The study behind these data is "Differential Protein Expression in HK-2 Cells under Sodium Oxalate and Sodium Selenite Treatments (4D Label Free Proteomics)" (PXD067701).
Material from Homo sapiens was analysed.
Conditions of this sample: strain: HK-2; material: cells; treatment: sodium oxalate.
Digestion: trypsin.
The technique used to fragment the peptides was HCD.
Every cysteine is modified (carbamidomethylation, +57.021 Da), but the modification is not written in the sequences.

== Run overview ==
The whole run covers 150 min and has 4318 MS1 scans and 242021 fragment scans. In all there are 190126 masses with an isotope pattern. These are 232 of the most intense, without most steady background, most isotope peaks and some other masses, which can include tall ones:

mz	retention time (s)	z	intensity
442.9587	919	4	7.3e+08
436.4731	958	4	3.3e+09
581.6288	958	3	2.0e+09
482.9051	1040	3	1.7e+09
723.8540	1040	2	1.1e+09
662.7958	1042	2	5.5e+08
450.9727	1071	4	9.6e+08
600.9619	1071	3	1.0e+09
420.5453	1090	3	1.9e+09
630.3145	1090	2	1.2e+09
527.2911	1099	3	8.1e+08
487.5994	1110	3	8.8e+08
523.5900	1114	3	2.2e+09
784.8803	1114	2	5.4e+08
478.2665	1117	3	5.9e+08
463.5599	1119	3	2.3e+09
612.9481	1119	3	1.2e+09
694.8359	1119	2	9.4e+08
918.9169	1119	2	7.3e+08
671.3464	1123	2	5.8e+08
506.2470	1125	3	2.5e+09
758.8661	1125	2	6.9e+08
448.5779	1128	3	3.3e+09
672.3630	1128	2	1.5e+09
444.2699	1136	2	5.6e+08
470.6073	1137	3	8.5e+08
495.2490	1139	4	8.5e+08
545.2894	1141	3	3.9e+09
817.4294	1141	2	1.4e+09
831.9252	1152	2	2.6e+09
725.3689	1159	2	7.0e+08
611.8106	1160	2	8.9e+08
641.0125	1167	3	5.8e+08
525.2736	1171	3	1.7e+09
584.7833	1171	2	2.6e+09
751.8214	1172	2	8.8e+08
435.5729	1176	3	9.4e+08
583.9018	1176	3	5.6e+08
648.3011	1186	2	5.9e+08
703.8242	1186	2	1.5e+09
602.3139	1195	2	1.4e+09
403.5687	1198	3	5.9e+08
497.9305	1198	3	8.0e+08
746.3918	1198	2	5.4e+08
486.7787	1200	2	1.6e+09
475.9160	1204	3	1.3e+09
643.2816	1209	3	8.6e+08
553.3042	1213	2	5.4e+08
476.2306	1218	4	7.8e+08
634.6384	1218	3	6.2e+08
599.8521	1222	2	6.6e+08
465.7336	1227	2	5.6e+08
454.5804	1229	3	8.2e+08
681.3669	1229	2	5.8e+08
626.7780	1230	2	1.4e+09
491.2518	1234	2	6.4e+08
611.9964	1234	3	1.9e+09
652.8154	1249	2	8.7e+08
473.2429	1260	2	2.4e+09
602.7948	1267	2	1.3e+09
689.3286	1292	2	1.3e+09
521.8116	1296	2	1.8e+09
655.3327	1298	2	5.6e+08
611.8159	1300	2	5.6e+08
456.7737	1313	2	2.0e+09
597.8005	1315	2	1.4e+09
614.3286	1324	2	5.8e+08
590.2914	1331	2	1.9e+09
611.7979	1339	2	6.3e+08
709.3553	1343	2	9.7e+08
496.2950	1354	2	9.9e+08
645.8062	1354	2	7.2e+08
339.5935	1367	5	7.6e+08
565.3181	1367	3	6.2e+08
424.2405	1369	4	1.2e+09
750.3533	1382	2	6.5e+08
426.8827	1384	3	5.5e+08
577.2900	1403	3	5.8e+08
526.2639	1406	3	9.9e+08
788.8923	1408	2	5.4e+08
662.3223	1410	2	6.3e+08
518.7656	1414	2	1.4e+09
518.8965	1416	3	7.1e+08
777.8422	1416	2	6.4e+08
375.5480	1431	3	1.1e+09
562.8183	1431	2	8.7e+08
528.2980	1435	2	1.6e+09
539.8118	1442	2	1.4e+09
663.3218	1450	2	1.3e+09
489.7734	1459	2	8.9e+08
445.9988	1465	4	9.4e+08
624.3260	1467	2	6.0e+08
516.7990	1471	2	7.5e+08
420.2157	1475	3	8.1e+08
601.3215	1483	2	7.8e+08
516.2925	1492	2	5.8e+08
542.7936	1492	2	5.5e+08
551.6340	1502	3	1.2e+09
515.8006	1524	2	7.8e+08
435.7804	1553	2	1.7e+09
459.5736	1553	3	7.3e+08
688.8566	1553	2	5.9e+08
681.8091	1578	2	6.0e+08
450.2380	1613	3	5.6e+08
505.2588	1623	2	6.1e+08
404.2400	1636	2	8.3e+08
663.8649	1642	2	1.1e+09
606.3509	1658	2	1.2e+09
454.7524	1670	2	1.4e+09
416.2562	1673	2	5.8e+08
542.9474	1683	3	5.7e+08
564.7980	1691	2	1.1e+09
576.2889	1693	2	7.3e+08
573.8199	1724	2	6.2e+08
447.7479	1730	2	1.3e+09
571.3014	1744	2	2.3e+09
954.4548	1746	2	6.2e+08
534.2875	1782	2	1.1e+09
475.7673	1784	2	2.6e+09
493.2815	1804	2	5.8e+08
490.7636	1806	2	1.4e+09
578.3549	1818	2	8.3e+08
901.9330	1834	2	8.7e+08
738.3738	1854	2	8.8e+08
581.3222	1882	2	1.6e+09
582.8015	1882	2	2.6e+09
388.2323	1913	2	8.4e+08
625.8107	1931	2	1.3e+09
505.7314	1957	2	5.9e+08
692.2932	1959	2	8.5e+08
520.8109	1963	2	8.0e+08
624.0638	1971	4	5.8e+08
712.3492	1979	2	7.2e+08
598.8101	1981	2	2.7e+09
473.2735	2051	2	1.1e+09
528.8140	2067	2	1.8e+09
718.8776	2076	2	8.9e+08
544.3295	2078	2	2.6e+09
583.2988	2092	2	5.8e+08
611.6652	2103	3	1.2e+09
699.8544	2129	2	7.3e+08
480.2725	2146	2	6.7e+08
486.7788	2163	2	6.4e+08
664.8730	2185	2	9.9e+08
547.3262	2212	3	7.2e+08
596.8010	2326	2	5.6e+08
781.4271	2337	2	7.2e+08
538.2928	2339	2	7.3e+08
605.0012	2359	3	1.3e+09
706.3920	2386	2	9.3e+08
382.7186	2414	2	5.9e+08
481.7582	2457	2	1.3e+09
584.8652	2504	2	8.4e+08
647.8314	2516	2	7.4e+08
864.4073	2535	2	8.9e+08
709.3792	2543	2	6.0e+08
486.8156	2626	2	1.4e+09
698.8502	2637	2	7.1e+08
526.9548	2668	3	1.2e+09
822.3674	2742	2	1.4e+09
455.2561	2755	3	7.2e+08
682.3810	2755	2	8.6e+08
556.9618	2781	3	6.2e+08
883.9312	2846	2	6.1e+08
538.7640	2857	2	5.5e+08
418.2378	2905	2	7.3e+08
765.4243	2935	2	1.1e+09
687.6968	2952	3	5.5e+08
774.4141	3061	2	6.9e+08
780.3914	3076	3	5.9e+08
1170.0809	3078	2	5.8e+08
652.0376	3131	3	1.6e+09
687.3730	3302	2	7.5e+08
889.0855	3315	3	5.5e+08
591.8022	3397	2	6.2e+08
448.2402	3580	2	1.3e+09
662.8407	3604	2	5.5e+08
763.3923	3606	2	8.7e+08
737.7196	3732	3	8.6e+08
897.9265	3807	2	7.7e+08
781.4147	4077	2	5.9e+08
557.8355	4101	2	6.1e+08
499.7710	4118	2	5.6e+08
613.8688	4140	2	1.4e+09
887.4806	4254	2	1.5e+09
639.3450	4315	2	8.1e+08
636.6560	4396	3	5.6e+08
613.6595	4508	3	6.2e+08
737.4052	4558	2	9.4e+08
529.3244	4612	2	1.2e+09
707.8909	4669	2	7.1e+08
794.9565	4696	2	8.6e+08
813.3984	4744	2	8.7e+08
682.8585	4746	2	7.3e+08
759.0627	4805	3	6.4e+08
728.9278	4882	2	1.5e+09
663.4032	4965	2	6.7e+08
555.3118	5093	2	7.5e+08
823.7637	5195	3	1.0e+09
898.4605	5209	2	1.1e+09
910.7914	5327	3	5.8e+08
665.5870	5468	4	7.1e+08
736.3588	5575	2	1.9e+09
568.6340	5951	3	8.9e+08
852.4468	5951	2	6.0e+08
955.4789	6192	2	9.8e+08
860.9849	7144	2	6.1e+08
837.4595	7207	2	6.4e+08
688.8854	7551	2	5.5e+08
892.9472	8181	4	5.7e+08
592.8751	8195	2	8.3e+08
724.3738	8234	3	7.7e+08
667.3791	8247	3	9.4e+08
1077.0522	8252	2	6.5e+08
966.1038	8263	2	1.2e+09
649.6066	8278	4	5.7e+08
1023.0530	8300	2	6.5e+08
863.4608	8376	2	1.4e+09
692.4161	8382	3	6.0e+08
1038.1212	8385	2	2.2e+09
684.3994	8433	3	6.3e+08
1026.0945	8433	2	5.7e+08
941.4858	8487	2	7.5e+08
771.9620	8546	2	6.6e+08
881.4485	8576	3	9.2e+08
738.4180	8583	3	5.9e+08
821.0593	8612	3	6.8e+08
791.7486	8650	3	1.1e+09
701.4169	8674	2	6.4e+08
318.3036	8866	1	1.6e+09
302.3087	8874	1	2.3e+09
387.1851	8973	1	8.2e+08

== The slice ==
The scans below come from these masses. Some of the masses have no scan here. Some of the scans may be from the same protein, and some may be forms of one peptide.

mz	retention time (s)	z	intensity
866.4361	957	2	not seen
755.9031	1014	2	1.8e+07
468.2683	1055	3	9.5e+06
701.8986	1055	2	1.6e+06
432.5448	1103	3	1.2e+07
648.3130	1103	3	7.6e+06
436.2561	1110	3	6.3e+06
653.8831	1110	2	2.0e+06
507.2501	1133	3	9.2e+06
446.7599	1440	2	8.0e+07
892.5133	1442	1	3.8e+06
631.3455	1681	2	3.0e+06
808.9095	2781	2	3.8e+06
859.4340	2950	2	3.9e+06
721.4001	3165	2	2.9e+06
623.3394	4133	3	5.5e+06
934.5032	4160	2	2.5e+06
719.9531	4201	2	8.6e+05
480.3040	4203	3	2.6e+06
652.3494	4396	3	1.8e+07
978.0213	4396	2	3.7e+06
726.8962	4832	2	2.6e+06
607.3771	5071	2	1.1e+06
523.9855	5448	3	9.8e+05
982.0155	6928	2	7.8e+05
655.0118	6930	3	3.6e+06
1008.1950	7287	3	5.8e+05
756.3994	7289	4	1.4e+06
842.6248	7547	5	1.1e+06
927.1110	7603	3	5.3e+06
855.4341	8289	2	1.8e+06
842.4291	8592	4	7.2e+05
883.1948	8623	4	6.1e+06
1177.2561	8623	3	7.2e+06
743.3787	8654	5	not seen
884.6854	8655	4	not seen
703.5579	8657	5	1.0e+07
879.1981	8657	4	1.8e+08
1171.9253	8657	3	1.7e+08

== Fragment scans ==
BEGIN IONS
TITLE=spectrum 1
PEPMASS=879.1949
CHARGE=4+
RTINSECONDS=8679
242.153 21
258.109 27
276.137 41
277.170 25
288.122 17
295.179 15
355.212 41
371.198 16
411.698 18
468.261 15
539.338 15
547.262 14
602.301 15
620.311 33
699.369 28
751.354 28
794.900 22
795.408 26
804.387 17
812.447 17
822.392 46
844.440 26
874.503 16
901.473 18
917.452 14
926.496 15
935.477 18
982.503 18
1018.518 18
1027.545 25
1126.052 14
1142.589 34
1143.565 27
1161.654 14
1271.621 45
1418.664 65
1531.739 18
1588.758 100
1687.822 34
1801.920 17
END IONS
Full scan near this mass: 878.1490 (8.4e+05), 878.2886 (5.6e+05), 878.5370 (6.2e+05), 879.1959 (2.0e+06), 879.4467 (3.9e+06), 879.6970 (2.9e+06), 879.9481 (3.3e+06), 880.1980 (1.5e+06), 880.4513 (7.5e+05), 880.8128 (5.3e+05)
Candidate peptides:
- FQSSAVMALQEASEAYLVGLFEDTNLCAIHAK, probability 99%
Protein: Histone H3.2 (H3C15, Q71DI3)
Ion assignments: y3 at 355.212, y5 at 539.338, y6 at 699.369, y7 at 812.447, y8 at 926.496, y9 at 1027.545, y10 at 1142.589, y11 at 1271.621, y12 at 1418.664, y13 at 1531.739, y14 at 1588.758, y14^2 at 794.900, y15 at 1687.822, y15^2 at 844.440, y17^2 at 982.503, y20^2 at 1126.052, b2 at 276.137, b6 at 620.311, b7 at 751.354, b8 at 822.392, b9 at 935.477, y7-NH3 at 795.408, b6-H2O at 602.301, b8-H2O at 804.387, b9-H2O at 917.452, internal LQ at 242.153, internal QE at 258.109, internal EAS at 288.122, internal LQE at 371.198

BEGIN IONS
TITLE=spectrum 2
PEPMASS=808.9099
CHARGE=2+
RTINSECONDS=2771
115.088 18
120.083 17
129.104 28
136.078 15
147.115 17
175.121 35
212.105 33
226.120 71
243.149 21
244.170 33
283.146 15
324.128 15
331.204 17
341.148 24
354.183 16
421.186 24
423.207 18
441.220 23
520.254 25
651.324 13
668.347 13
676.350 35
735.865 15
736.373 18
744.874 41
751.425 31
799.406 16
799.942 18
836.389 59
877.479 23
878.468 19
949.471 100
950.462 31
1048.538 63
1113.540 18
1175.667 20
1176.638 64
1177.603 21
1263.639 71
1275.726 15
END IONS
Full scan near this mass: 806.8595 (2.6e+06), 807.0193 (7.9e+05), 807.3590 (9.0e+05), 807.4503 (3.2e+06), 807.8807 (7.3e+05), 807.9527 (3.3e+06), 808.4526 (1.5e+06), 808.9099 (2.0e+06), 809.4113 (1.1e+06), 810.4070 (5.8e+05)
Candidate peptides:
- AGPQSQVLCGVVMDR, probability 99%
Protein: Alpha-adducin (ADD1, P35611)
Ion assignments: y1 at 175.121, y3 at 421.186, y4 at 520.254, y6 at 676.350, y7 at 836.389, y8 at 949.471, y9 at 1048.538, y11 at 1263.639, y13^2 at 744.874, b3 at 226.120, b4 at 354.183, b5 at 441.220, b7 at 668.347, y13-H2O^2 at 735.865, y13-NH3^2 at 736.373, b5-H2O at 423.207, b7-NH3 at 651.324, internal GPQ at 283.146

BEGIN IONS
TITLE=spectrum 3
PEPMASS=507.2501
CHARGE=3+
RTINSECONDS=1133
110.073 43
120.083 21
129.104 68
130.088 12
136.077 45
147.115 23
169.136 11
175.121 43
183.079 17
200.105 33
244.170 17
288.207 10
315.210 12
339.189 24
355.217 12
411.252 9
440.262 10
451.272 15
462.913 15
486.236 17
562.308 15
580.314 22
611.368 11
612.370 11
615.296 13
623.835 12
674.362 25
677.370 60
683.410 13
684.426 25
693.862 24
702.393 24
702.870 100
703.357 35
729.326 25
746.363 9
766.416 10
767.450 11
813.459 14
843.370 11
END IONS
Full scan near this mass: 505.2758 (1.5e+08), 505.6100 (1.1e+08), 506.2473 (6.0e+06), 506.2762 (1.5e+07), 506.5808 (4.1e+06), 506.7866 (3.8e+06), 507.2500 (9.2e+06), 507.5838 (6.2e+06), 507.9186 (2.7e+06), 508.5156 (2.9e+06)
Candidate peptides:
- DRVDENNPEYLR, probability 99%
Protein: Alpha-adducin (ADD1, P35611)
Ion assignments: y1 at 175.121, y2 at 288.207, y3 at 451.272, y4 at 580.314, y5 at 677.370, y5^2 at 339.189, b4 at 486.236, b6 at 729.326, b7 at 843.370, y4-H2O at 562.308, imm(Y) at 136.077

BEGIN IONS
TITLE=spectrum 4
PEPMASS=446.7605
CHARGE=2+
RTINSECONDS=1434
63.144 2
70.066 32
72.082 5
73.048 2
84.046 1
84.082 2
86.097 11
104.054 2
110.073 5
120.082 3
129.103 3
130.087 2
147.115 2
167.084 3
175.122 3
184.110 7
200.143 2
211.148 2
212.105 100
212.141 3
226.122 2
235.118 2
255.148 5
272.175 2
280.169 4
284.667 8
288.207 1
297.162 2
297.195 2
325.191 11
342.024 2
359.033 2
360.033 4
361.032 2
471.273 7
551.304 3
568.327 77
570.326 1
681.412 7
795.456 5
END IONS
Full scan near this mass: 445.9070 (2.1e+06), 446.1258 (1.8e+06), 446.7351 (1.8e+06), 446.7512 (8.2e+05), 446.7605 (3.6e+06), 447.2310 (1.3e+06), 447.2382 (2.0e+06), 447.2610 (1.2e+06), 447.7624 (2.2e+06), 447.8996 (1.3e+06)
Candidate peptides:
- SLGRGAFGK, probability 90%
Protein: Vascular endothelial growth factor receptor 1 (FLT1, P17948)
Ion assignments: y1 at 147.115, b5 at 471.273, y1-H2O at 129.103, y1-NH3 at 130.087, imm(K-NH3) at 84.082, imm(L/I) at 86.097, imm(F) at 120.082

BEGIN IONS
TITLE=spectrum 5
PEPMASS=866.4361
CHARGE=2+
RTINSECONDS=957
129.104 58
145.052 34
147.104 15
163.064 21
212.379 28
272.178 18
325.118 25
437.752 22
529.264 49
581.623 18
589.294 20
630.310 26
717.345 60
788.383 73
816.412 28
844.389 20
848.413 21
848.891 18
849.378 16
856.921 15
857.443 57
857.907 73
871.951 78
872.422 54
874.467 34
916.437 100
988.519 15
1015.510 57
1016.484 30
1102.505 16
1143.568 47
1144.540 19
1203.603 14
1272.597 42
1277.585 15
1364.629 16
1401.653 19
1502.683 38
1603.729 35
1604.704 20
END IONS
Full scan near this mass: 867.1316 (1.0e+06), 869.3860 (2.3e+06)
Candidate peptides:
- KTTEEQVQASTPCPR, probability 99%
Protein: Ribosome biogenesis protein BOP1 (BOP1, Q14137)
Ion assignments: y2 at 272.178, y4 at 529.264, y5 at 630.310, y7 at 788.383, y8 at 916.437, y10 at 1143.568, y11 at 1272.597, y12 at 1401.653, y13 at 1502.683, y14 at 1603.729, b5 at 589.294, b6 at 717.345, b7 at 816.412, b9 at 1015.510, b11 at 1203.603, p-NH3^2 at 857.907

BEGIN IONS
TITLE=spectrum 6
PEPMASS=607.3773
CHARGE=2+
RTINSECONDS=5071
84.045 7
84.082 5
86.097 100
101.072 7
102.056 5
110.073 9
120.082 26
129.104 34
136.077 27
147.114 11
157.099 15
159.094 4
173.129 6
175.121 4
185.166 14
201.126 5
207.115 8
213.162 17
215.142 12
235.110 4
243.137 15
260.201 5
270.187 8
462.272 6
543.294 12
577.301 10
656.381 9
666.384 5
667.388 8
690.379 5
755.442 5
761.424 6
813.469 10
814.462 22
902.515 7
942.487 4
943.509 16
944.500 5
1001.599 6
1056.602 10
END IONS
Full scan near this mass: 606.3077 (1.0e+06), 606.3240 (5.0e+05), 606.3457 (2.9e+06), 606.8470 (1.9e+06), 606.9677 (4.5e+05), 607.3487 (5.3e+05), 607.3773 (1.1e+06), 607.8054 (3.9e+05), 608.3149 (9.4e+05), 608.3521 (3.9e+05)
Candidate peptides:
- LVVFVLGGPGAGK, probability 99%
Protein: UMP-CMP kinase (CMPK1, P30085)
Ion assignments: y1 at 147.114, y7 at 543.294, y8 at 656.381, y9 at 755.442, y10 at 902.515, y11 at 1001.599, b2 at 213.162, y1-H2O at 129.104, a2 at 185.166, imm(K-NH3) at 84.082, imm(L/I) at 86.097, imm(F) at 120.082

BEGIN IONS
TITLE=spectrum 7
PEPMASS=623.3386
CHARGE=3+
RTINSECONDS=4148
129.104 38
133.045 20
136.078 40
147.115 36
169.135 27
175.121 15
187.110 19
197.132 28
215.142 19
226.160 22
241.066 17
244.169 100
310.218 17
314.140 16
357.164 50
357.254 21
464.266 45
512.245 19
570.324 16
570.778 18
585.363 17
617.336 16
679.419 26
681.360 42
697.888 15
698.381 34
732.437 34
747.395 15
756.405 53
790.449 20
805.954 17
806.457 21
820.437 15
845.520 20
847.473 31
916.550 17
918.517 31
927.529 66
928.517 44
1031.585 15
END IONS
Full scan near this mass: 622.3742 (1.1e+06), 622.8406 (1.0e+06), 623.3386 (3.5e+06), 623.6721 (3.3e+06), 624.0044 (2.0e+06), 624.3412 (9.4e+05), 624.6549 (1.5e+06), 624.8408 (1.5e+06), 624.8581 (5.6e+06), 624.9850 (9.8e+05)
Candidate peptides:
- CPVVQSSQHLFLDLPK, probability 99%
Protein: Methionine--tRNA ligase, cytoplasmic (MARS1, P56192)
Ion assignments: y1 at 147.115, y2 at 244.169, y3 at 357.254, y5 at 585.363, y6 at 732.437, y7 at 845.520, y14^2 at 805.954, b3 at 357.164, b9^2 at 512.245, y1-H2O at 129.104, y12-H2O^2 at 697.888, y12-NH3^2 at 698.381, a1 at 133.045, p-H2O^3 at 617.336, y14^2 iso1 at 806.457

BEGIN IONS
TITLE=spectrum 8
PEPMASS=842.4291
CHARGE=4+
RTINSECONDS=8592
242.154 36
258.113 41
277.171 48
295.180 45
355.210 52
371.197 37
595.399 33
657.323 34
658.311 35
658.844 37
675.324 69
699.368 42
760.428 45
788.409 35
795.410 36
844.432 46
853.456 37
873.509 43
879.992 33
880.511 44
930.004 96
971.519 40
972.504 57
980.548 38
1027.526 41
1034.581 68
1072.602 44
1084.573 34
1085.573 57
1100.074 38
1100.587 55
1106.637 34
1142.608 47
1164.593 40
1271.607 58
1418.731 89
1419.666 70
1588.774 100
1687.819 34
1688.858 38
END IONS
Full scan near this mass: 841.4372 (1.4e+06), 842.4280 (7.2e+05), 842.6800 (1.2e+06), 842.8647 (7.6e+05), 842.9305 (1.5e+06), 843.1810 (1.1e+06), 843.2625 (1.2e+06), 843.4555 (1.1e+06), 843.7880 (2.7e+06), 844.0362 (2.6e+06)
Against scan 1, the neutral mass is about 147.06 Da lighter. Shared peaks include scan 1's y3, y6, y9, y11, y14, y15 and y15^2. Moved by the same mass: scan 1's b8 to 675.324 (b7 here), b9 to 788.409 (b8 here).
Candidate peptides:
- QSSAVMALQEASEAYLVGLFEDTNLCAIHAK, probability 90%
Protein: Histone H3.2 (H3C15, Q71DI3)
Ion assignments: y3 at 355.210, y6 at 699.368, y9 at 1027.526, y11 at 1271.607, y14 at 1588.774, y15 at 1687.819, y15^2 at 844.432, b7 at 675.324, b8 at 788.409, y7-NH3 at 795.410, internal LQE at 371.197

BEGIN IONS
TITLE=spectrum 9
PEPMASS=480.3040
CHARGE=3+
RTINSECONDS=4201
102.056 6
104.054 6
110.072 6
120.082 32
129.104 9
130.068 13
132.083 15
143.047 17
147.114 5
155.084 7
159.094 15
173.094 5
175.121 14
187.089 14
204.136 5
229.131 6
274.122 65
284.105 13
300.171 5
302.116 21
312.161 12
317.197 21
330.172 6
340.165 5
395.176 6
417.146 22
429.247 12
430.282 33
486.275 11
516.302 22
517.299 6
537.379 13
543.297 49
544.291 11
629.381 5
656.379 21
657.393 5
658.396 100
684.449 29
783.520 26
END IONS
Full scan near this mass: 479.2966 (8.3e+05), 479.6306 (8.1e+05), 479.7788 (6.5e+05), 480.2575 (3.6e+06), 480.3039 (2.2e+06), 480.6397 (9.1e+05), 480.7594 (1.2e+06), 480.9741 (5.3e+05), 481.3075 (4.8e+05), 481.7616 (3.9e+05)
Against scan 6, the neutral mass is about 225.15 Da heavier. The peaks in common include that scan's y1, y7 and y8.
Candidate peptides:
- KPLVVFVLGGPGAGK, probability 99%
Protein: UMP-CMP kinase (CMPK1, P30085)
Ion assignments: y1 at 147.114, y2 at 204.136, y5 at 429.247, y6 at 486.275, y7 at 543.297, y8 at 656.379, b5 at 537.379, b6 at 684.449, b7 at 783.520, y1-H2O at 129.104, imm(F) at 120.082

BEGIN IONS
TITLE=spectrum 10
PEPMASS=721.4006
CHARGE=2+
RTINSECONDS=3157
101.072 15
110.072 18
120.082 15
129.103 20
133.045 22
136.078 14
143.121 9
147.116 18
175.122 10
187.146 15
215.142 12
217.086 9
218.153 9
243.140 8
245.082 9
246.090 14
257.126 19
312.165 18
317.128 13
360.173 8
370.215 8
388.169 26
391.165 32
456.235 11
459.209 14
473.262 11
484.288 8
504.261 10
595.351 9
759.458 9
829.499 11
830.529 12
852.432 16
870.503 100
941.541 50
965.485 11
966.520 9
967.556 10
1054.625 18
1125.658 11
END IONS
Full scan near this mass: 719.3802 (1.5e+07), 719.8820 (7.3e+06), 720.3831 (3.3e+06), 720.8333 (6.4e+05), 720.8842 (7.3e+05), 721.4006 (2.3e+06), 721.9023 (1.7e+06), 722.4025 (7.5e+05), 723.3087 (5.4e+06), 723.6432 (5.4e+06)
Candidate peptides:
- MGGAAIAPPTSLVEK, probability 90%
Protein: Splicing factor 45 (RBM17, Q96I25)
Ion assignments: y1 at 147.116, y8 at 870.503, y9 at 941.541, y10 at 1054.625, y11 at 1125.658, b3 at 246.090, b4 at 317.128, b5 at 388.169, y1-H2O at 129.103, a5 at 360.173, internal GGAA at 257.126, internal PPTSLV at 595.351

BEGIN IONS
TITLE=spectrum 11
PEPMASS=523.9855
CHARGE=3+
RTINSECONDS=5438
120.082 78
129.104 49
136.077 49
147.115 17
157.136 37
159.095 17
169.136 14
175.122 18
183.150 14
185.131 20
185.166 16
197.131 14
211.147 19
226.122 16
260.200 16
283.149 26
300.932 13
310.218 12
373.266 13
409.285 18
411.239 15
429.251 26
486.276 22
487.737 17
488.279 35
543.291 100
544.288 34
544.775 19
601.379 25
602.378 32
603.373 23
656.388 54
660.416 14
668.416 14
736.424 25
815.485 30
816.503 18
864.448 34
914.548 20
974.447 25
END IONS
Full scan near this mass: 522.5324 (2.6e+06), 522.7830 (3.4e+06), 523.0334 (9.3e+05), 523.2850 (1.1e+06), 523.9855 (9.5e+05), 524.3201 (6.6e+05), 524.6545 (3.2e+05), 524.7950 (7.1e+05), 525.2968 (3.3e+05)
Compared with scan 9, this peptide measures about 131.04 Da heavier. Shared peaks include that scan's y1, y5, y6 and y7. Shifted by that mass: that scan's b5 to 668.416 (b6 here), b6 to 815.485 (b7 here), b7 to 914.548 (b8 here).
Candidate peptides:
- MKPLVVFVLGGPGAGK, probability 90%
Protein: UMP-CMP kinase (CMPK1, P30085)
Ion assignments: y1 at 147.115, y5 at 429.251, y6 at 486.276, y7 at 543.291, b6 at 668.416, b7 at 815.485, b8 at 914.548, y1-H2O at 129.104, internal PGA at 226.122, internal PLVV at 409.285, imm(F) at 120.082

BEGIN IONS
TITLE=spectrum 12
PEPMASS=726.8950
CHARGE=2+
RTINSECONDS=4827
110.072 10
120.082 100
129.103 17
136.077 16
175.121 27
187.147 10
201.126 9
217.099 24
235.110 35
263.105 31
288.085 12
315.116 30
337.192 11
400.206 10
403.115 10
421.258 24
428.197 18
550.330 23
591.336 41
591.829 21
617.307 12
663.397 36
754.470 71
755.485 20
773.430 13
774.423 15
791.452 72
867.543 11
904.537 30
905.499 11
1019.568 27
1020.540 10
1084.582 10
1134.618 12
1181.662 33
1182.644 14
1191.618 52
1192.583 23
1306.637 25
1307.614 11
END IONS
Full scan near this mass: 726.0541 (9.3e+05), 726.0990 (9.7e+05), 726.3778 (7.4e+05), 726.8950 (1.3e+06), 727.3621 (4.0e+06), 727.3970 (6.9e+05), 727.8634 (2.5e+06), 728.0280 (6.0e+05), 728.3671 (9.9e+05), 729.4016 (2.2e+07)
Candidate peptides:
- DGVPGCLPVLAAAGR, probability 80%
- none of these, probability 20%
Protein: Methionine--tRNA ligase, cytoplasmic (MARS1, P56192), if the peptide is right
Ion assignments: y1 at 175.121, y8 at 754.470, y9 at 867.543, y12 at 1181.662, y12^2 at 591.336

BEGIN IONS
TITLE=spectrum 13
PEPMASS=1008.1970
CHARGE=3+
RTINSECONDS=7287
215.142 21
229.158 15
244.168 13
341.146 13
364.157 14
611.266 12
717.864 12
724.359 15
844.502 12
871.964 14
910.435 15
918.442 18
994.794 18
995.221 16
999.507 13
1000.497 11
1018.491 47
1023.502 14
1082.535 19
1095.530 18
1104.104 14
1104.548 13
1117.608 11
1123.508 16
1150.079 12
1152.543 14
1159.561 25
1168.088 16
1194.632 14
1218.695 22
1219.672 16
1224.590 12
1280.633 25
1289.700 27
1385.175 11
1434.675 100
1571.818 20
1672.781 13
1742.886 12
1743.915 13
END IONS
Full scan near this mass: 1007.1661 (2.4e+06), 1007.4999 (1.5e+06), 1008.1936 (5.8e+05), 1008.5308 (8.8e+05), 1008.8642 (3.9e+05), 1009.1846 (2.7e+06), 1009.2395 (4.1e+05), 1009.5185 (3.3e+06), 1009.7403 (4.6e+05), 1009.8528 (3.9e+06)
Candidate peptides:
- NIDHMLWLEQPENIATCIALRPYPK, probability 90%
Protein: Putative peptidyl-tRNA hydrolase PTRHD1 (PTRHD1, Q6GMV3)
Ion assignments: y2 at 244.168, y7 at 844.502, y9 at 1117.608, y11 at 1289.700, y15^2 at 871.964, y19^2 at 1150.079, b5 at 611.266, b7 at 910.435, b8 at 1023.502, b9 at 1152.543, b10 at 1280.633, internal PEN at 341.146

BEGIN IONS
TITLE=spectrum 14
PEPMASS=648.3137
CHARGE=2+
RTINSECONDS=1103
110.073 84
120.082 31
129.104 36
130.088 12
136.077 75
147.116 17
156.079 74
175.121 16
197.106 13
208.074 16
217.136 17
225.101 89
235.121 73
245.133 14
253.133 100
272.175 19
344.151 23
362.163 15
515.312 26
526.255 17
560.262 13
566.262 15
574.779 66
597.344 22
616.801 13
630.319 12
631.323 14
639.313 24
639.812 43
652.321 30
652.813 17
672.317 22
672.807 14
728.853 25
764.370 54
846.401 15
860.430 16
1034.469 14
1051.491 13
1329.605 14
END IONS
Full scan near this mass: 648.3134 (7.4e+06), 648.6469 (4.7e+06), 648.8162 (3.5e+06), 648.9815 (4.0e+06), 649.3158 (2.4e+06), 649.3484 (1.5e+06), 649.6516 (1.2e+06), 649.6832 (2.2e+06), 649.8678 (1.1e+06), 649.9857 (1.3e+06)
Candidate peptides:
- FPYEEDSRPR, probability 99%
Protein: Splicing factor 45 (RBM17, Q96I25)
Ion assignments: y1 at 175.121, y2 at 272.175, y4 at 515.312, y8 at 1051.491, y8^2 at 526.255, y9^2 at 574.779, b2 at 245.133, y8-NH3 at 1034.469, y9-NH3^2 at 566.262, a2 at 217.136, p-H2O^2 at 639.313, imm(F) at 120.082, imm(Y) at 136.077

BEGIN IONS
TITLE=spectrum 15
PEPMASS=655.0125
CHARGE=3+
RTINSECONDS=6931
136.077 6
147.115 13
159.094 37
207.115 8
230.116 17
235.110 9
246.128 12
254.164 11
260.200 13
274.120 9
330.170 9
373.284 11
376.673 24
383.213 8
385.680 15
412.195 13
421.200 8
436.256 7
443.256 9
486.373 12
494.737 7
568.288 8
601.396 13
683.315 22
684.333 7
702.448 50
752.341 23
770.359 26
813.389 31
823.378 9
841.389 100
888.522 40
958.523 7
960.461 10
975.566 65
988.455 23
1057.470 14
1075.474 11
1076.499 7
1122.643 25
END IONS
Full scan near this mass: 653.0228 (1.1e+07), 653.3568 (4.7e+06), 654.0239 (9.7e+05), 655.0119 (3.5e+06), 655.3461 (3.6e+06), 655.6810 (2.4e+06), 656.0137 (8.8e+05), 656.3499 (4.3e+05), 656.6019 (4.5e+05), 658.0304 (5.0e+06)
Candidate peptides:
- RPEGQDSAFSWTDLLLK, probability 99%
Protein: Methionine--tRNA ligase, cytoplasmic (MARS1, P56192)
Ion assignments: y1 at 147.115, y2 at 260.200, y3 at 373.284, y4 at 486.373, y5 at 601.396, y6 at 702.448, y7 at 888.522, y8 at 975.566, y9 at 1122.643, b2 at 254.164, b3 at 383.213, b5 at 568.288, b6 at 683.315, b7 at 770.359, b7^2 at 385.680, b8 at 841.389, b8^2 at 421.200, b9 at 988.455, b9^2 at 494.737, b10 at 1075.474, y7-NH3^2 at 436.256, y8-NH3 at 958.523, b7-H2O at 752.341, b7-H2O^2 at 376.673, b8-H2O at 823.378, b8-H2O^2 at 412.195, b10-H2O at 1057.470, a8 at 813.389, a9 at 960.461, internal FS-CO at 207.115, internal FS at 235.110, internal SW-CO at 246.128, internal SW at 274.120, internal TDL at 330.170, internal TDLL at 443.256, imm(W) at 159.094

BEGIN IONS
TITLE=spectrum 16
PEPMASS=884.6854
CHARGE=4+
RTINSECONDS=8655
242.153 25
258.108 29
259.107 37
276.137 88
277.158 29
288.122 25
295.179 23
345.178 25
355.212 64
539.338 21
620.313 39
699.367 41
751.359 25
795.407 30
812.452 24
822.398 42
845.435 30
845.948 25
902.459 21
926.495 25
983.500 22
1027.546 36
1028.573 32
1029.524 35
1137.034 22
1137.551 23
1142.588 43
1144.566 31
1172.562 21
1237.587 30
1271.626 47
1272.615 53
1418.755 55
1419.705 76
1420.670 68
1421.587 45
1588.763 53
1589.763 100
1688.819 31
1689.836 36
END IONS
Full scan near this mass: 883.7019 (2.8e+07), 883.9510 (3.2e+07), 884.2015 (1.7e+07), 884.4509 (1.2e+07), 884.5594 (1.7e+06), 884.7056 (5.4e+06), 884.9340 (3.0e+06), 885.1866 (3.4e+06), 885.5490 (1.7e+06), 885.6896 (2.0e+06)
Candidate peptides:
- FQSSAVMALQEASEAYLVGLFEDTNLCAIHAK and a sodium ion in place of a proton (+21.982 Da), position not fixed by the fragments, probability 40%
- none of these, probability 60%
Protein: Histone H3.2 (H3C15, Q71DI3), if the peptide is right
Ion assignments: y3 at 355.212, y5 at 539.338, y6 at 699.367, y7 at 812.452, y8 at 926.495, y9 at 1027.546, y10 at 1142.588, y11 at 1271.626, y14 at 1588.763, y20^2 at 1137.034, y21^2 at 1172.562, y28^3 at 1029.524, b2 at 276.137, b6 at 620.313, b7 at 751.359, b8 at 822.398, y7-NH3 at 795.407, b2-NH3 at 259.107, internal LQ at 242.153, internal YL at 277.158, internal EAS at 288.122, internal SSAV at 345.178, y14 iso1 at 1589.763

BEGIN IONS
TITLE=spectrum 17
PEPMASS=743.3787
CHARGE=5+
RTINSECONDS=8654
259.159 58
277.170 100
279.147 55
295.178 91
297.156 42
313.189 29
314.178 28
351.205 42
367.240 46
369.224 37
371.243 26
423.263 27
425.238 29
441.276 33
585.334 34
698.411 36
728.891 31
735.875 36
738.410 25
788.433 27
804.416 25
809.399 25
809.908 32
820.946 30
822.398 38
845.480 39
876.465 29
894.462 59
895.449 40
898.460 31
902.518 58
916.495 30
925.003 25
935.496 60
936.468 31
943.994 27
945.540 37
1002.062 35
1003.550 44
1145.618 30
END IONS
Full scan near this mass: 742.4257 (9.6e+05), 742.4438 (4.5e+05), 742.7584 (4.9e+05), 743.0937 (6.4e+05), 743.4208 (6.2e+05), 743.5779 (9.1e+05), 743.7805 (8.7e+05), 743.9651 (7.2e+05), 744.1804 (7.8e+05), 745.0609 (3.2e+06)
Candidate peptides: no reliable match

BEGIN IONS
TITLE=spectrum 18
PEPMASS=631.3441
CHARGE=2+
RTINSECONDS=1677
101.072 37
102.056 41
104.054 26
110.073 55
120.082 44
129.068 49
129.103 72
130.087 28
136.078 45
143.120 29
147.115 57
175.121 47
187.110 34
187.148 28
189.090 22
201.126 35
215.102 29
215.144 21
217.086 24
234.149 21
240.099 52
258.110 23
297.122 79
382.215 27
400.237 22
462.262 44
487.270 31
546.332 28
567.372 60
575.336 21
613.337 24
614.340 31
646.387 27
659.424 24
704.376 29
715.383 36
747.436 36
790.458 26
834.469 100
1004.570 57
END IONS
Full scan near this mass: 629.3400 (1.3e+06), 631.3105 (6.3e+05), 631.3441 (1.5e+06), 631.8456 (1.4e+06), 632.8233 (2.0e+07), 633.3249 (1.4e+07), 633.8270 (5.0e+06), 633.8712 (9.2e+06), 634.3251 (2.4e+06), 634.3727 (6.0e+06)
Candidate peptides:
- EQGLSTALSVEK, probability 99%
Protein: Splicing factor 45 (RBM17, Q96I25)
Ion assignments: y1 at 147.115, y4 at 462.262, y6 at 646.387, y7 at 747.436, y8 at 834.469, y10 at 1004.570, b2 at 258.110, y1-H2O at 129.103, y1-NH3 at 130.087, b2-H2O at 240.099, b3-H2O at 297.122, a1 at 102.056, imm(Q) at 101.072

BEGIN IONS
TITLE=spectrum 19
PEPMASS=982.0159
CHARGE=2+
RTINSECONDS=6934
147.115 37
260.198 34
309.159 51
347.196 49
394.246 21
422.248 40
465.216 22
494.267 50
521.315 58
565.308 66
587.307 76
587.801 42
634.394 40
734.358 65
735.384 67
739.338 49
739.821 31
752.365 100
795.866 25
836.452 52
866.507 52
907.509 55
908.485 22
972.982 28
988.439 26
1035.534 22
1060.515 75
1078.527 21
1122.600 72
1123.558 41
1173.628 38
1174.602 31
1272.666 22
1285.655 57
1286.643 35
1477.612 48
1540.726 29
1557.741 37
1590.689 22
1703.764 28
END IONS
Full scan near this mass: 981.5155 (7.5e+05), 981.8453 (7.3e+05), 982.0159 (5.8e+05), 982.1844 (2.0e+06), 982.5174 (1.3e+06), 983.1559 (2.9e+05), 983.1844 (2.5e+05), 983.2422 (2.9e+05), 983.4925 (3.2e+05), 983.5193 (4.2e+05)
The same neutral mass as scan 15, in a different charge state and at about the same time. The peaks in common include that scan's b9, y1 and y2.
Candidate peptides:
- RPEGQDSAFSWTDLLLK, probability 80%
- none of these, probability 20%
Protein: Methionine--tRNA ligase, cytoplasmic (MARS1, P56192), if the peptide is right
Ion assignments: y1 at 147.115, y2 at 260.198, y9 at 1122.600, b9 at 988.439, b13 at 1477.612, b14 at 1590.689, b14^2 at 795.866, b15 at 1703.764, p-H2O^2 at 972.982

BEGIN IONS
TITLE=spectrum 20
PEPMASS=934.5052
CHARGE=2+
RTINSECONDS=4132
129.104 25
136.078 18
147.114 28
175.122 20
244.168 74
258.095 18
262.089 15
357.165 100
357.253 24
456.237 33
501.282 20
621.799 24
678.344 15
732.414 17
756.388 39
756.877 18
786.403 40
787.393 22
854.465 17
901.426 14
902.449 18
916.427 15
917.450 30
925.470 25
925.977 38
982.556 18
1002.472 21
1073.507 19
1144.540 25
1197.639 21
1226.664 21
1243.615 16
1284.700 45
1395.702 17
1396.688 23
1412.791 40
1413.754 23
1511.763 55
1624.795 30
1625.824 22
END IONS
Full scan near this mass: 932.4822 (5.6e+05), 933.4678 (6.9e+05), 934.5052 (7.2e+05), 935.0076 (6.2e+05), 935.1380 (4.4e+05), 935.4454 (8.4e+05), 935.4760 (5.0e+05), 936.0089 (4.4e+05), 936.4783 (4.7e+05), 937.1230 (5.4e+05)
The same neutral mass as scan 7, in a different charge state and at about the same time. Shared peaks include that scan's b3, y1, y2 and y3.
Candidate peptides:
- CPVVQSSQHLFLDLPK, probability 99%
Protein: Methionine--tRNA ligase, cytoplasmic (MARS1, P56192)
Ion assignments: y1 at 147.114, y2 at 244.168, y3 at 357.253, y8 at 982.556, y10 at 1197.639, y11 at 1284.700, y15^2 at 854.465, b2 at 258.095, b3 at 357.165, b12 at 1396.688, b14 at 1624.795, y1-H2O at 129.104, y12-NH3 at 1395.702, p-H2O^2 at 925.470, p-NH3^2 at 925.977

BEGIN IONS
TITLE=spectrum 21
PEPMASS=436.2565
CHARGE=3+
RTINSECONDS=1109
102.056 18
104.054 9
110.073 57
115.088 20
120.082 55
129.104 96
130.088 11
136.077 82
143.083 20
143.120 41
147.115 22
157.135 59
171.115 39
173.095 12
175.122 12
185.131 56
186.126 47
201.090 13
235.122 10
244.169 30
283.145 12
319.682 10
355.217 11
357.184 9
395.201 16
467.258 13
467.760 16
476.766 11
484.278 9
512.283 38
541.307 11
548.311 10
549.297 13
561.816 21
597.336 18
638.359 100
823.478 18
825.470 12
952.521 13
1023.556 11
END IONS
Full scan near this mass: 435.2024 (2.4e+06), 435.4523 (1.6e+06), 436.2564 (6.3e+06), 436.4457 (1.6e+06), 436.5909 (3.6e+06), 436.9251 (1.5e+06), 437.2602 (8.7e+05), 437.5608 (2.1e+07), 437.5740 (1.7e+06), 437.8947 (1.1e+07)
Candidate peptides:
- LAVAEGKPPEAPK, probability 99%
Protein: Methionine--tRNA ligase, cytoplasmic (MARS1, P56192)
Ion assignments: y1 at 147.115, y2 at 244.169, y6 at 638.359, y6^2 at 319.682, y8 at 823.478, y9 at 952.521, y9^2 at 476.766, y10 at 1023.556, y10^2 at 512.283, y11^2 at 561.816, y12^2 at 597.336, b2 at 185.131, b5 at 484.278, b6 at 541.307, y1-H2O at 129.104, y1-NH3 at 130.088, y9-H2O^2 at 467.760, a2 at 157.135, internal AV-CO at 143.120, internal AV at 171.115, internal AE-CO at 173.095, internal GK at 186.126, internal AE at 201.090, internal VAEG at 357.184, imm(E) at 102.056

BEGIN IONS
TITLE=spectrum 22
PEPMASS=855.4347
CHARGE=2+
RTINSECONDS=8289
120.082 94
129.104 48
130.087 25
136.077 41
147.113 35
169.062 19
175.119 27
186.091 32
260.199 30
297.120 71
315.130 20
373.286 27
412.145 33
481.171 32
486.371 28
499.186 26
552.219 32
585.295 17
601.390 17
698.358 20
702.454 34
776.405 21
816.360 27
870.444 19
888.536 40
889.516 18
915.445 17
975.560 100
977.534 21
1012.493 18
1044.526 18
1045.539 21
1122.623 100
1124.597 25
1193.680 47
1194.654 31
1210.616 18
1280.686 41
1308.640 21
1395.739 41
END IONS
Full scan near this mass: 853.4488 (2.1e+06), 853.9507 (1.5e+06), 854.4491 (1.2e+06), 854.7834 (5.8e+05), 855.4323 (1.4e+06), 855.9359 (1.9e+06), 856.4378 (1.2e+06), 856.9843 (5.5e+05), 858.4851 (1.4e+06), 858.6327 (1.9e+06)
Relative to scan 15, the neutral mass is about 253.16 Da lighter. The peaks in common include scan 15's y2, y3, y4, y5, y6, y7, y8 and y9. Moved by the same mass: scan 15's b5 to 315.130 (b3 here).
Candidate peptides:
- EGQDSAFSWTDLLLK, probability 99%
Protein: Methionine--tRNA ligase, cytoplasmic (MARS1, P56192)
Ion assignments: y1 at 147.113, y2 at 260.199, y3 at 373.286, y4 at 486.371, y5 at 601.390, y6 at 702.454, y7 at 888.536, y8 at 975.560, y9 at 1122.623, y10 at 1193.680, y11 at 1280.686, y12 at 1395.739, y12^2 at 698.358, b3 at 315.130, y1-H2O at 129.104, y1-NH3 at 130.087, b2-H2O at 169.062, b3-H2O at 297.120, b4-H2O at 412.145, b5-H2O at 499.186, imm(F) at 120.082

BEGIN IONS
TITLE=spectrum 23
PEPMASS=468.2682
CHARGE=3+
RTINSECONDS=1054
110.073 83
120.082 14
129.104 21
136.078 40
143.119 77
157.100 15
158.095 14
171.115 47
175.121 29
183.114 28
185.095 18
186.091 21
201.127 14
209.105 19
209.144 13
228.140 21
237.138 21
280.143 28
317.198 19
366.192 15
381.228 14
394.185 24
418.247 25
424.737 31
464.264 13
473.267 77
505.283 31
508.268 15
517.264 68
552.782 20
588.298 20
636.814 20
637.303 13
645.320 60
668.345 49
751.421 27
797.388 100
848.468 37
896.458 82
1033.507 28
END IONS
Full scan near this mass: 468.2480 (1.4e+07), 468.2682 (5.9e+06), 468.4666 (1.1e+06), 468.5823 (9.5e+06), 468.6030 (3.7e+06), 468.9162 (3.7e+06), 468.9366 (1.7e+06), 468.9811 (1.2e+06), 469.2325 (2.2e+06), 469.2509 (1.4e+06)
Candidate peptides:
- AVVTSPPPTTAPHK, probability 90%
Protein: Alpha-adducin (ADD1, P35611)
Ion assignments: y3 at 381.228, y7 at 751.421, y8 at 848.468, y8^2 at 424.737, y9^2 at 473.267, b2 at 171.115, y1-H2O at 129.104, y9-H2O^2 at 464.264, y10-NH3^2 at 508.268, a2 at 143.119, imm(H) at 110.073

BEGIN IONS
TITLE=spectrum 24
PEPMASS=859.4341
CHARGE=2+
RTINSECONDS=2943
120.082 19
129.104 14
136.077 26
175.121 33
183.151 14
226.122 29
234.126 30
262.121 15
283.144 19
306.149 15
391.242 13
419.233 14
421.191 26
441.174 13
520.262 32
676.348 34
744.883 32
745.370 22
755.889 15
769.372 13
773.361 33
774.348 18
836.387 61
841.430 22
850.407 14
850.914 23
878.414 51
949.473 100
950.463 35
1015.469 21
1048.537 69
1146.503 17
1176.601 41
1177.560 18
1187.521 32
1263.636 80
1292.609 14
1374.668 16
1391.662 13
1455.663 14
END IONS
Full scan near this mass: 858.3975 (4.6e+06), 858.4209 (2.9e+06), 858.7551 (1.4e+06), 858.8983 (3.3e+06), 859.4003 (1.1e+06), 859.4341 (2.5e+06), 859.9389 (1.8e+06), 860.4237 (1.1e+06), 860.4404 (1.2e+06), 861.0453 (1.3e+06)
Compared with scan 2, this peptide measures about 101.05 Da heavier. Recurring here: that scan's y3, y4, y6, y7, y8, y9, y11 and y13^2.
Candidate peptides:
- TAGPQSQVLCGVVMDR, probability 99%
Protein: Alpha-adducin (ADD1, P35611)
Ion assignments: y1 at 175.121, y3 at 421.191, y4 at 520.262, y6 at 676.348, y7 at 836.387, y8 at 949.473, y9 at 1048.537, y10 at 1176.601, y11 at 1263.636, y13^2 at 744.883, y12-NH3 at 1374.668, p-NH3^2 at 850.914, internal PQ at 226.122, internal GPQ at 283.144

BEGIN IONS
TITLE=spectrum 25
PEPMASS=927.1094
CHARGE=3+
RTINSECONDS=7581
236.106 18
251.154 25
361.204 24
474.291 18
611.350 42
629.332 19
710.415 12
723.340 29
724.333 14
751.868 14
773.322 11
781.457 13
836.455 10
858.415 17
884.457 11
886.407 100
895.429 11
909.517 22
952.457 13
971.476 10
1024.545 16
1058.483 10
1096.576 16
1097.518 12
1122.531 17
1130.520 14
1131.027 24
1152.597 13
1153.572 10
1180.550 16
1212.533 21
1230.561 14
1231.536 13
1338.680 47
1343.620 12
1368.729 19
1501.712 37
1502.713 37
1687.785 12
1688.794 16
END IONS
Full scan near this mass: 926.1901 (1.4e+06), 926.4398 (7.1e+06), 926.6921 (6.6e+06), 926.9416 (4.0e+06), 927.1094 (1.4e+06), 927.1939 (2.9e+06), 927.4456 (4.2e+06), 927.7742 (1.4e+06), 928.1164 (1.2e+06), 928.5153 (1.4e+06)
Candidate peptides: unassigned

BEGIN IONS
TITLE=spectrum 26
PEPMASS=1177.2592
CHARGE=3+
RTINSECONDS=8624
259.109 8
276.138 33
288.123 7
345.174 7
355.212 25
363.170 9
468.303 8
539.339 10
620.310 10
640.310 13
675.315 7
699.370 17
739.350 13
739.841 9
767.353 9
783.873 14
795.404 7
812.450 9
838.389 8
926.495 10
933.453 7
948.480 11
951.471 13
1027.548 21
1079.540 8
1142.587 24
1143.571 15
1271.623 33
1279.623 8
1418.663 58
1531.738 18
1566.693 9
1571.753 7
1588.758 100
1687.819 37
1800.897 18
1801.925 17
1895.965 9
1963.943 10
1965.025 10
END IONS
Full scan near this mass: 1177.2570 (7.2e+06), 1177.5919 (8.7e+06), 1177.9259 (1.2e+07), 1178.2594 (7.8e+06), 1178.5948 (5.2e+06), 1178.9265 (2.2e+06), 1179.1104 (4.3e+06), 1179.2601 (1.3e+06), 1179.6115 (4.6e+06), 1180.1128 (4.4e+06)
Relative to scan 1, this peptide measures about 16.01 Da heavier. Recurring here: scan 1's y8, y9, y10, y11, y12, y13, y14 and y15. Shifted by that mass: that scan's b7 to 767.353, b8 to 838.389, b9 to 951.471.
Candidate peptides:
- FQSSAVM[Oxidation]ALQEASEAYLVGLFEDTNLCAIHAK, probability 99%
Protein: Histone H3.2 (H3C15, Q71DI3)
Ion assignments: y3 at 355.212, y4 at 468.303, y5 at 539.339, y6 at 699.370, y7 at 812.450, y8 at 926.495, y9 at 1027.548, y10 at 1142.587, y11 at 1271.623, y12 at 1418.663, y13 at 1531.738, y14 at 1588.758, y15 at 1687.819, y16 at 1800.897, b2 at 276.138, b3 at 363.170, b6 at 620.310, b7 at 767.353, b8 at 838.389, b9 at 951.471, b10 at 1079.540, b12 at 1279.623, b15 at 1566.693, y7-NH3 at 795.404, y14-NH3 at 1571.753, b2-NH3 at 259.109, b9-H2O at 933.453, a7 at 739.350, internal EAS at 288.123

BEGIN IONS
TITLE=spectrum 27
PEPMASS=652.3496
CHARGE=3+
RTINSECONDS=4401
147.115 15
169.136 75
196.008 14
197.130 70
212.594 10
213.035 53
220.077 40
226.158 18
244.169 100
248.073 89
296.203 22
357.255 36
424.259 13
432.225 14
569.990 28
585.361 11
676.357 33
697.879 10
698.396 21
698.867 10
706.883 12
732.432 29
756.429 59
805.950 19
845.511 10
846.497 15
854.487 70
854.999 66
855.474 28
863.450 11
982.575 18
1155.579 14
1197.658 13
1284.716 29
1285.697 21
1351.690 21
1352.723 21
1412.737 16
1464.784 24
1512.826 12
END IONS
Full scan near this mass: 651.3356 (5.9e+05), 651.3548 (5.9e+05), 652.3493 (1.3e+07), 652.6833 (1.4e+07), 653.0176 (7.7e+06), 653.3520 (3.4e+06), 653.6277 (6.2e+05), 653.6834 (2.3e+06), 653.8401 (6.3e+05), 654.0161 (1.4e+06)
Compared with scan 20, the neutral mass is about 87.03 Da heavier. Shared peaks include scan 20's y1, y2, y3, y8, y10 and y11.
Candidate peptides:
- SCPVVQSSQHLFLDLPK, probability 99%
Protein: Methionine--tRNA ligase, cytoplasmic (MARS1, P56192)
Ion assignments: y1 at 147.115, y2 at 244.169, y3 at 357.255, y5 at 585.361, y6 at 732.432, y7 at 845.511, y8 at 982.575, y10 at 1197.658, y11 at 1284.716, y12 at 1412.737, y12^2 at 706.883, y13^2 at 756.429, y14^2 at 805.950, y15^2 at 854.487, y15^3 at 569.990, b2 at 248.073, y12-H2O^2 at 697.879, a2 at 220.077, internal PV-CO at 169.136, internal PV at 197.130, internal PVVQ at 424.259

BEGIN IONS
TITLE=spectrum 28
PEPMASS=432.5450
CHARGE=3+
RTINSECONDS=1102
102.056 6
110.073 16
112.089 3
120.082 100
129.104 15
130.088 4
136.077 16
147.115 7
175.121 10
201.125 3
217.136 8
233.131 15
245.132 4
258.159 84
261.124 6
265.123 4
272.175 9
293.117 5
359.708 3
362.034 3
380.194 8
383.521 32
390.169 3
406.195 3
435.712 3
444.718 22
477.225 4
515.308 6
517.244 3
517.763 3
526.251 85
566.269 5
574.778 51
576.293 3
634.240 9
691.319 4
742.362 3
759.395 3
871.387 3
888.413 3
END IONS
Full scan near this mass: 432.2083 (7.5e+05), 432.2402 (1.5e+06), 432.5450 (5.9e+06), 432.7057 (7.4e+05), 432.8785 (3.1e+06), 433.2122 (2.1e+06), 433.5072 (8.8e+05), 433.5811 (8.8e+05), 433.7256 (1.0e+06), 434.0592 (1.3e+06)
The same neutral mass as scan 14, at another charge and at about the same time. Recurring here: scan 14's b2, y1, y2, y4, y8^2 and y9^2.
Candidate peptides:
- FPYEEDSRPR, probability 99%
Protein: Splicing factor 45 (RBM17, Q96I25)
Ion assignments: y1 at 175.121, y2 at 272.175, y4 at 515.308, y4^2 at 258.159, y6^2 at 380.194, y7^2 at 444.718, y8^2 at 526.251, y9^2 at 574.778, y9^3 at 383.521, b2 at 245.132, y6-NH3 at 742.362, y7-H2O^2 at 435.712, y8-H2O^2 at 517.244, y9-NH3^2 at 566.269, a2 at 217.136, internal PY-CO at 233.131, internal PY at 261.124, internal YE-CO at 265.123, internal YE at 293.117, internal PYE at 390.169, internal PYEED at 634.240, imm(E) at 102.056, imm(R-NH3) at 112.089, imm(F) at 120.082, imm(Y) at 136.077

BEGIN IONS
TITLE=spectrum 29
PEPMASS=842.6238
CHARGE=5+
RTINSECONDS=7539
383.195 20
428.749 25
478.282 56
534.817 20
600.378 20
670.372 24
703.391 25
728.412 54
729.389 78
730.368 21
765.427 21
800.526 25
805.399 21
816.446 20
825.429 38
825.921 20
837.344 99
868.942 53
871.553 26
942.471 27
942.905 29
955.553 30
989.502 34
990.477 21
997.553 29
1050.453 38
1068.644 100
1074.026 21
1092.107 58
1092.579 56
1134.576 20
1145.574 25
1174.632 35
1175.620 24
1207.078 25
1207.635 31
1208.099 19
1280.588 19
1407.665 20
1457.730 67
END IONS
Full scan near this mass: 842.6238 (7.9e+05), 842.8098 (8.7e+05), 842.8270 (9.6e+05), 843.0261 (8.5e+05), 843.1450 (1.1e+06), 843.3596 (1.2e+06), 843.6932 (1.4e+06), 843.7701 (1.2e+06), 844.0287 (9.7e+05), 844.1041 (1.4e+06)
Candidate peptides:
- RLQSGQFGDVGFNPYEPAVDFFSGDVMIHPVTNRPADK with an M+1 precursor, probability 35%
- RLQSGQFGDVGFN[Deamidated]PYEPAVDFFSGDVMIHPVTNRPADK, probability 25%
- none of these, probability 40%
Either deamidation, or the instrument picked a heavier isotope.
Protein: Ribosome biogenesis protein BOP1 (BOP1, Q14137), if the peptide is right
Ion assignments for the leading candidate: y9 at 997.553, y15^2 at 825.429, y16^2 at 868.942, y17^2 at 942.471, b6 at 670.372, b11 at 1145.574

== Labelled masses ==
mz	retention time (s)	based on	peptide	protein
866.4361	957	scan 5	KTTEEQVQASTPCPR	BOP1
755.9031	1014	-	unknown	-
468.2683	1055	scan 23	AVVTSPPPTTAPHK	ADD1
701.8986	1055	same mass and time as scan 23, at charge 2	AVVTSPPPTTAPHK	ADD1
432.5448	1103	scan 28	FPYEEDSRPR	RBM17
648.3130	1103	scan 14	FPYEEDSRPR	RBM17
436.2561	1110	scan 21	LAVAEGKPPEAPK	MARS1
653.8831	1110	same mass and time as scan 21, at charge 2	LAVAEGKPPEAPK	MARS1
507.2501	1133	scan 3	DRVDENNPEYLR	ADD1
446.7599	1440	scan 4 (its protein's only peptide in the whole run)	SLGRGAFGK	FLT1 (rests on one peptide)
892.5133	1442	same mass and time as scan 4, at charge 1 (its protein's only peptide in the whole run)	SLGRGAFGK	FLT1 (rests on one peptide)
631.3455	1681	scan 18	EQGLSTALSVEK	RBM17
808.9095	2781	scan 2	AGPQSQVLCGVVMDR	ADD1
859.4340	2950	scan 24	TAGPQSQVLCGVVMDR	ADD1
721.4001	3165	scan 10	MGGAAIAPPTSLVEK	RBM17
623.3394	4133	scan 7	CPVVQSSQHLFLDLPK	MARS1
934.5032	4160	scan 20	CPVVQSSQHLFLDLPK	MARS1
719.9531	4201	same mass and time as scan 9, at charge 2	KPLVVFVLGGPGAGK	CMPK1
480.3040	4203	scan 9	KPLVVFVLGGPGAGK	CMPK1
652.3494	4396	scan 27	SCPVVQSSQHLFLDLPK	MARS1
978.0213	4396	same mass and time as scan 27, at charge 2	SCPVVQSSQHLFLDLPK	MARS1
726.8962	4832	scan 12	DGVPGCLPVLAAAGR (uncertain)	MARS1, if the peptide is right
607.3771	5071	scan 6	LVVFVLGGPGAGK	CMPK1
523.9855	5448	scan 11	MKPLVVFVLGGPGAGK	CMPK1
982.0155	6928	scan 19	RPEGQDSAFSWTDLLLK (uncertain)	MARS1, if the peptide is right
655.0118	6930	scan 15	RPEGQDSAFSWTDLLLK	MARS1
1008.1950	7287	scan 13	NIDHMLWLEQPENIATCIALRPYPK	PTRHD1
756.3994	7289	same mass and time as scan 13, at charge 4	NIDHMLWLEQPENIATCIALRPYPK	PTRHD1
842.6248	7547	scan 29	RLQSGQFGDVGFNPYEPAVDFFSGDVMIHPVTNRPADK with an M+1 precursor (only a guess)	BOP1, if the peptide is right
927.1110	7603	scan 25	unknown	-
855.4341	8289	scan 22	EGQDSAFSWTDLLLK	MARS1
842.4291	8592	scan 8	QSSAVMALQEASEAYLVGLFEDTNLCAIHAK	H3C15
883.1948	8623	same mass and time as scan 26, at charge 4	FQSSAVM[Oxidation]ALQEASEAYLVGLFEDTNLCAIHAK	H3C15
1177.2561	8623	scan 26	FQSSAVM[Oxidation]ALQEASEAYLVGLFEDTNLCAIHAK	H3C15
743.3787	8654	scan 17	unknown	-
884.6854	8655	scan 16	FQSSAVMALQEASEAYLVGLFEDTNLCAIHAK with a sodium ion in place of a proton (+21.982 Da); the site is not settled (only a guess)	H3C15, if the peptide is right
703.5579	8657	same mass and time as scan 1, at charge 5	FQSSAVMALQEASEAYLVGLFEDTNLCAIHAK	H3C15
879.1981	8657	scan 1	FQSSAVMALQEASEAYLVGLFEDTNLCAIHAK	H3C15
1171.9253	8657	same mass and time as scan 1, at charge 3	FQSSAVMALQEASEAYLVGLFEDTNLCAIHAK	H3C15

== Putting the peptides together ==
- Scans 1, 8 and 26: 2 peptides of Histone H3.2 (H3C15, Q71DI3). These scans cover residues 85-116 of its 136 residues. Scan 16 may belong here too.
- Scans 2, 3, 23 and 24: 4 peptides of Alpha-adducin (ADD1, P35611). These scans cover residues 8-21, 26-37 and 516-531 of its 737 residues.
- Scans 6, 9 and 11: 3 peptides of UMP-CMP kinase (CMPK1, P30085). These scans cover residues 1-16 of its 196 residues.
- Scans 7, 15, 20, 21, 22 and 27: 5 peptides of Methionine--tRNA ligase, cytoplasmic (MARS1, P56192). These scans cover residues 440-456, 625-641 and 883-895 of its 900 residues. Scans 12 and 19 may belong here too.
- Scans 10, 14, 18 and 28: 3 peptides of Splicing factor 45 (RBM17, Q96I25). These scans cover residues 170-184, 192-201 and 258-269 of its 401 residues.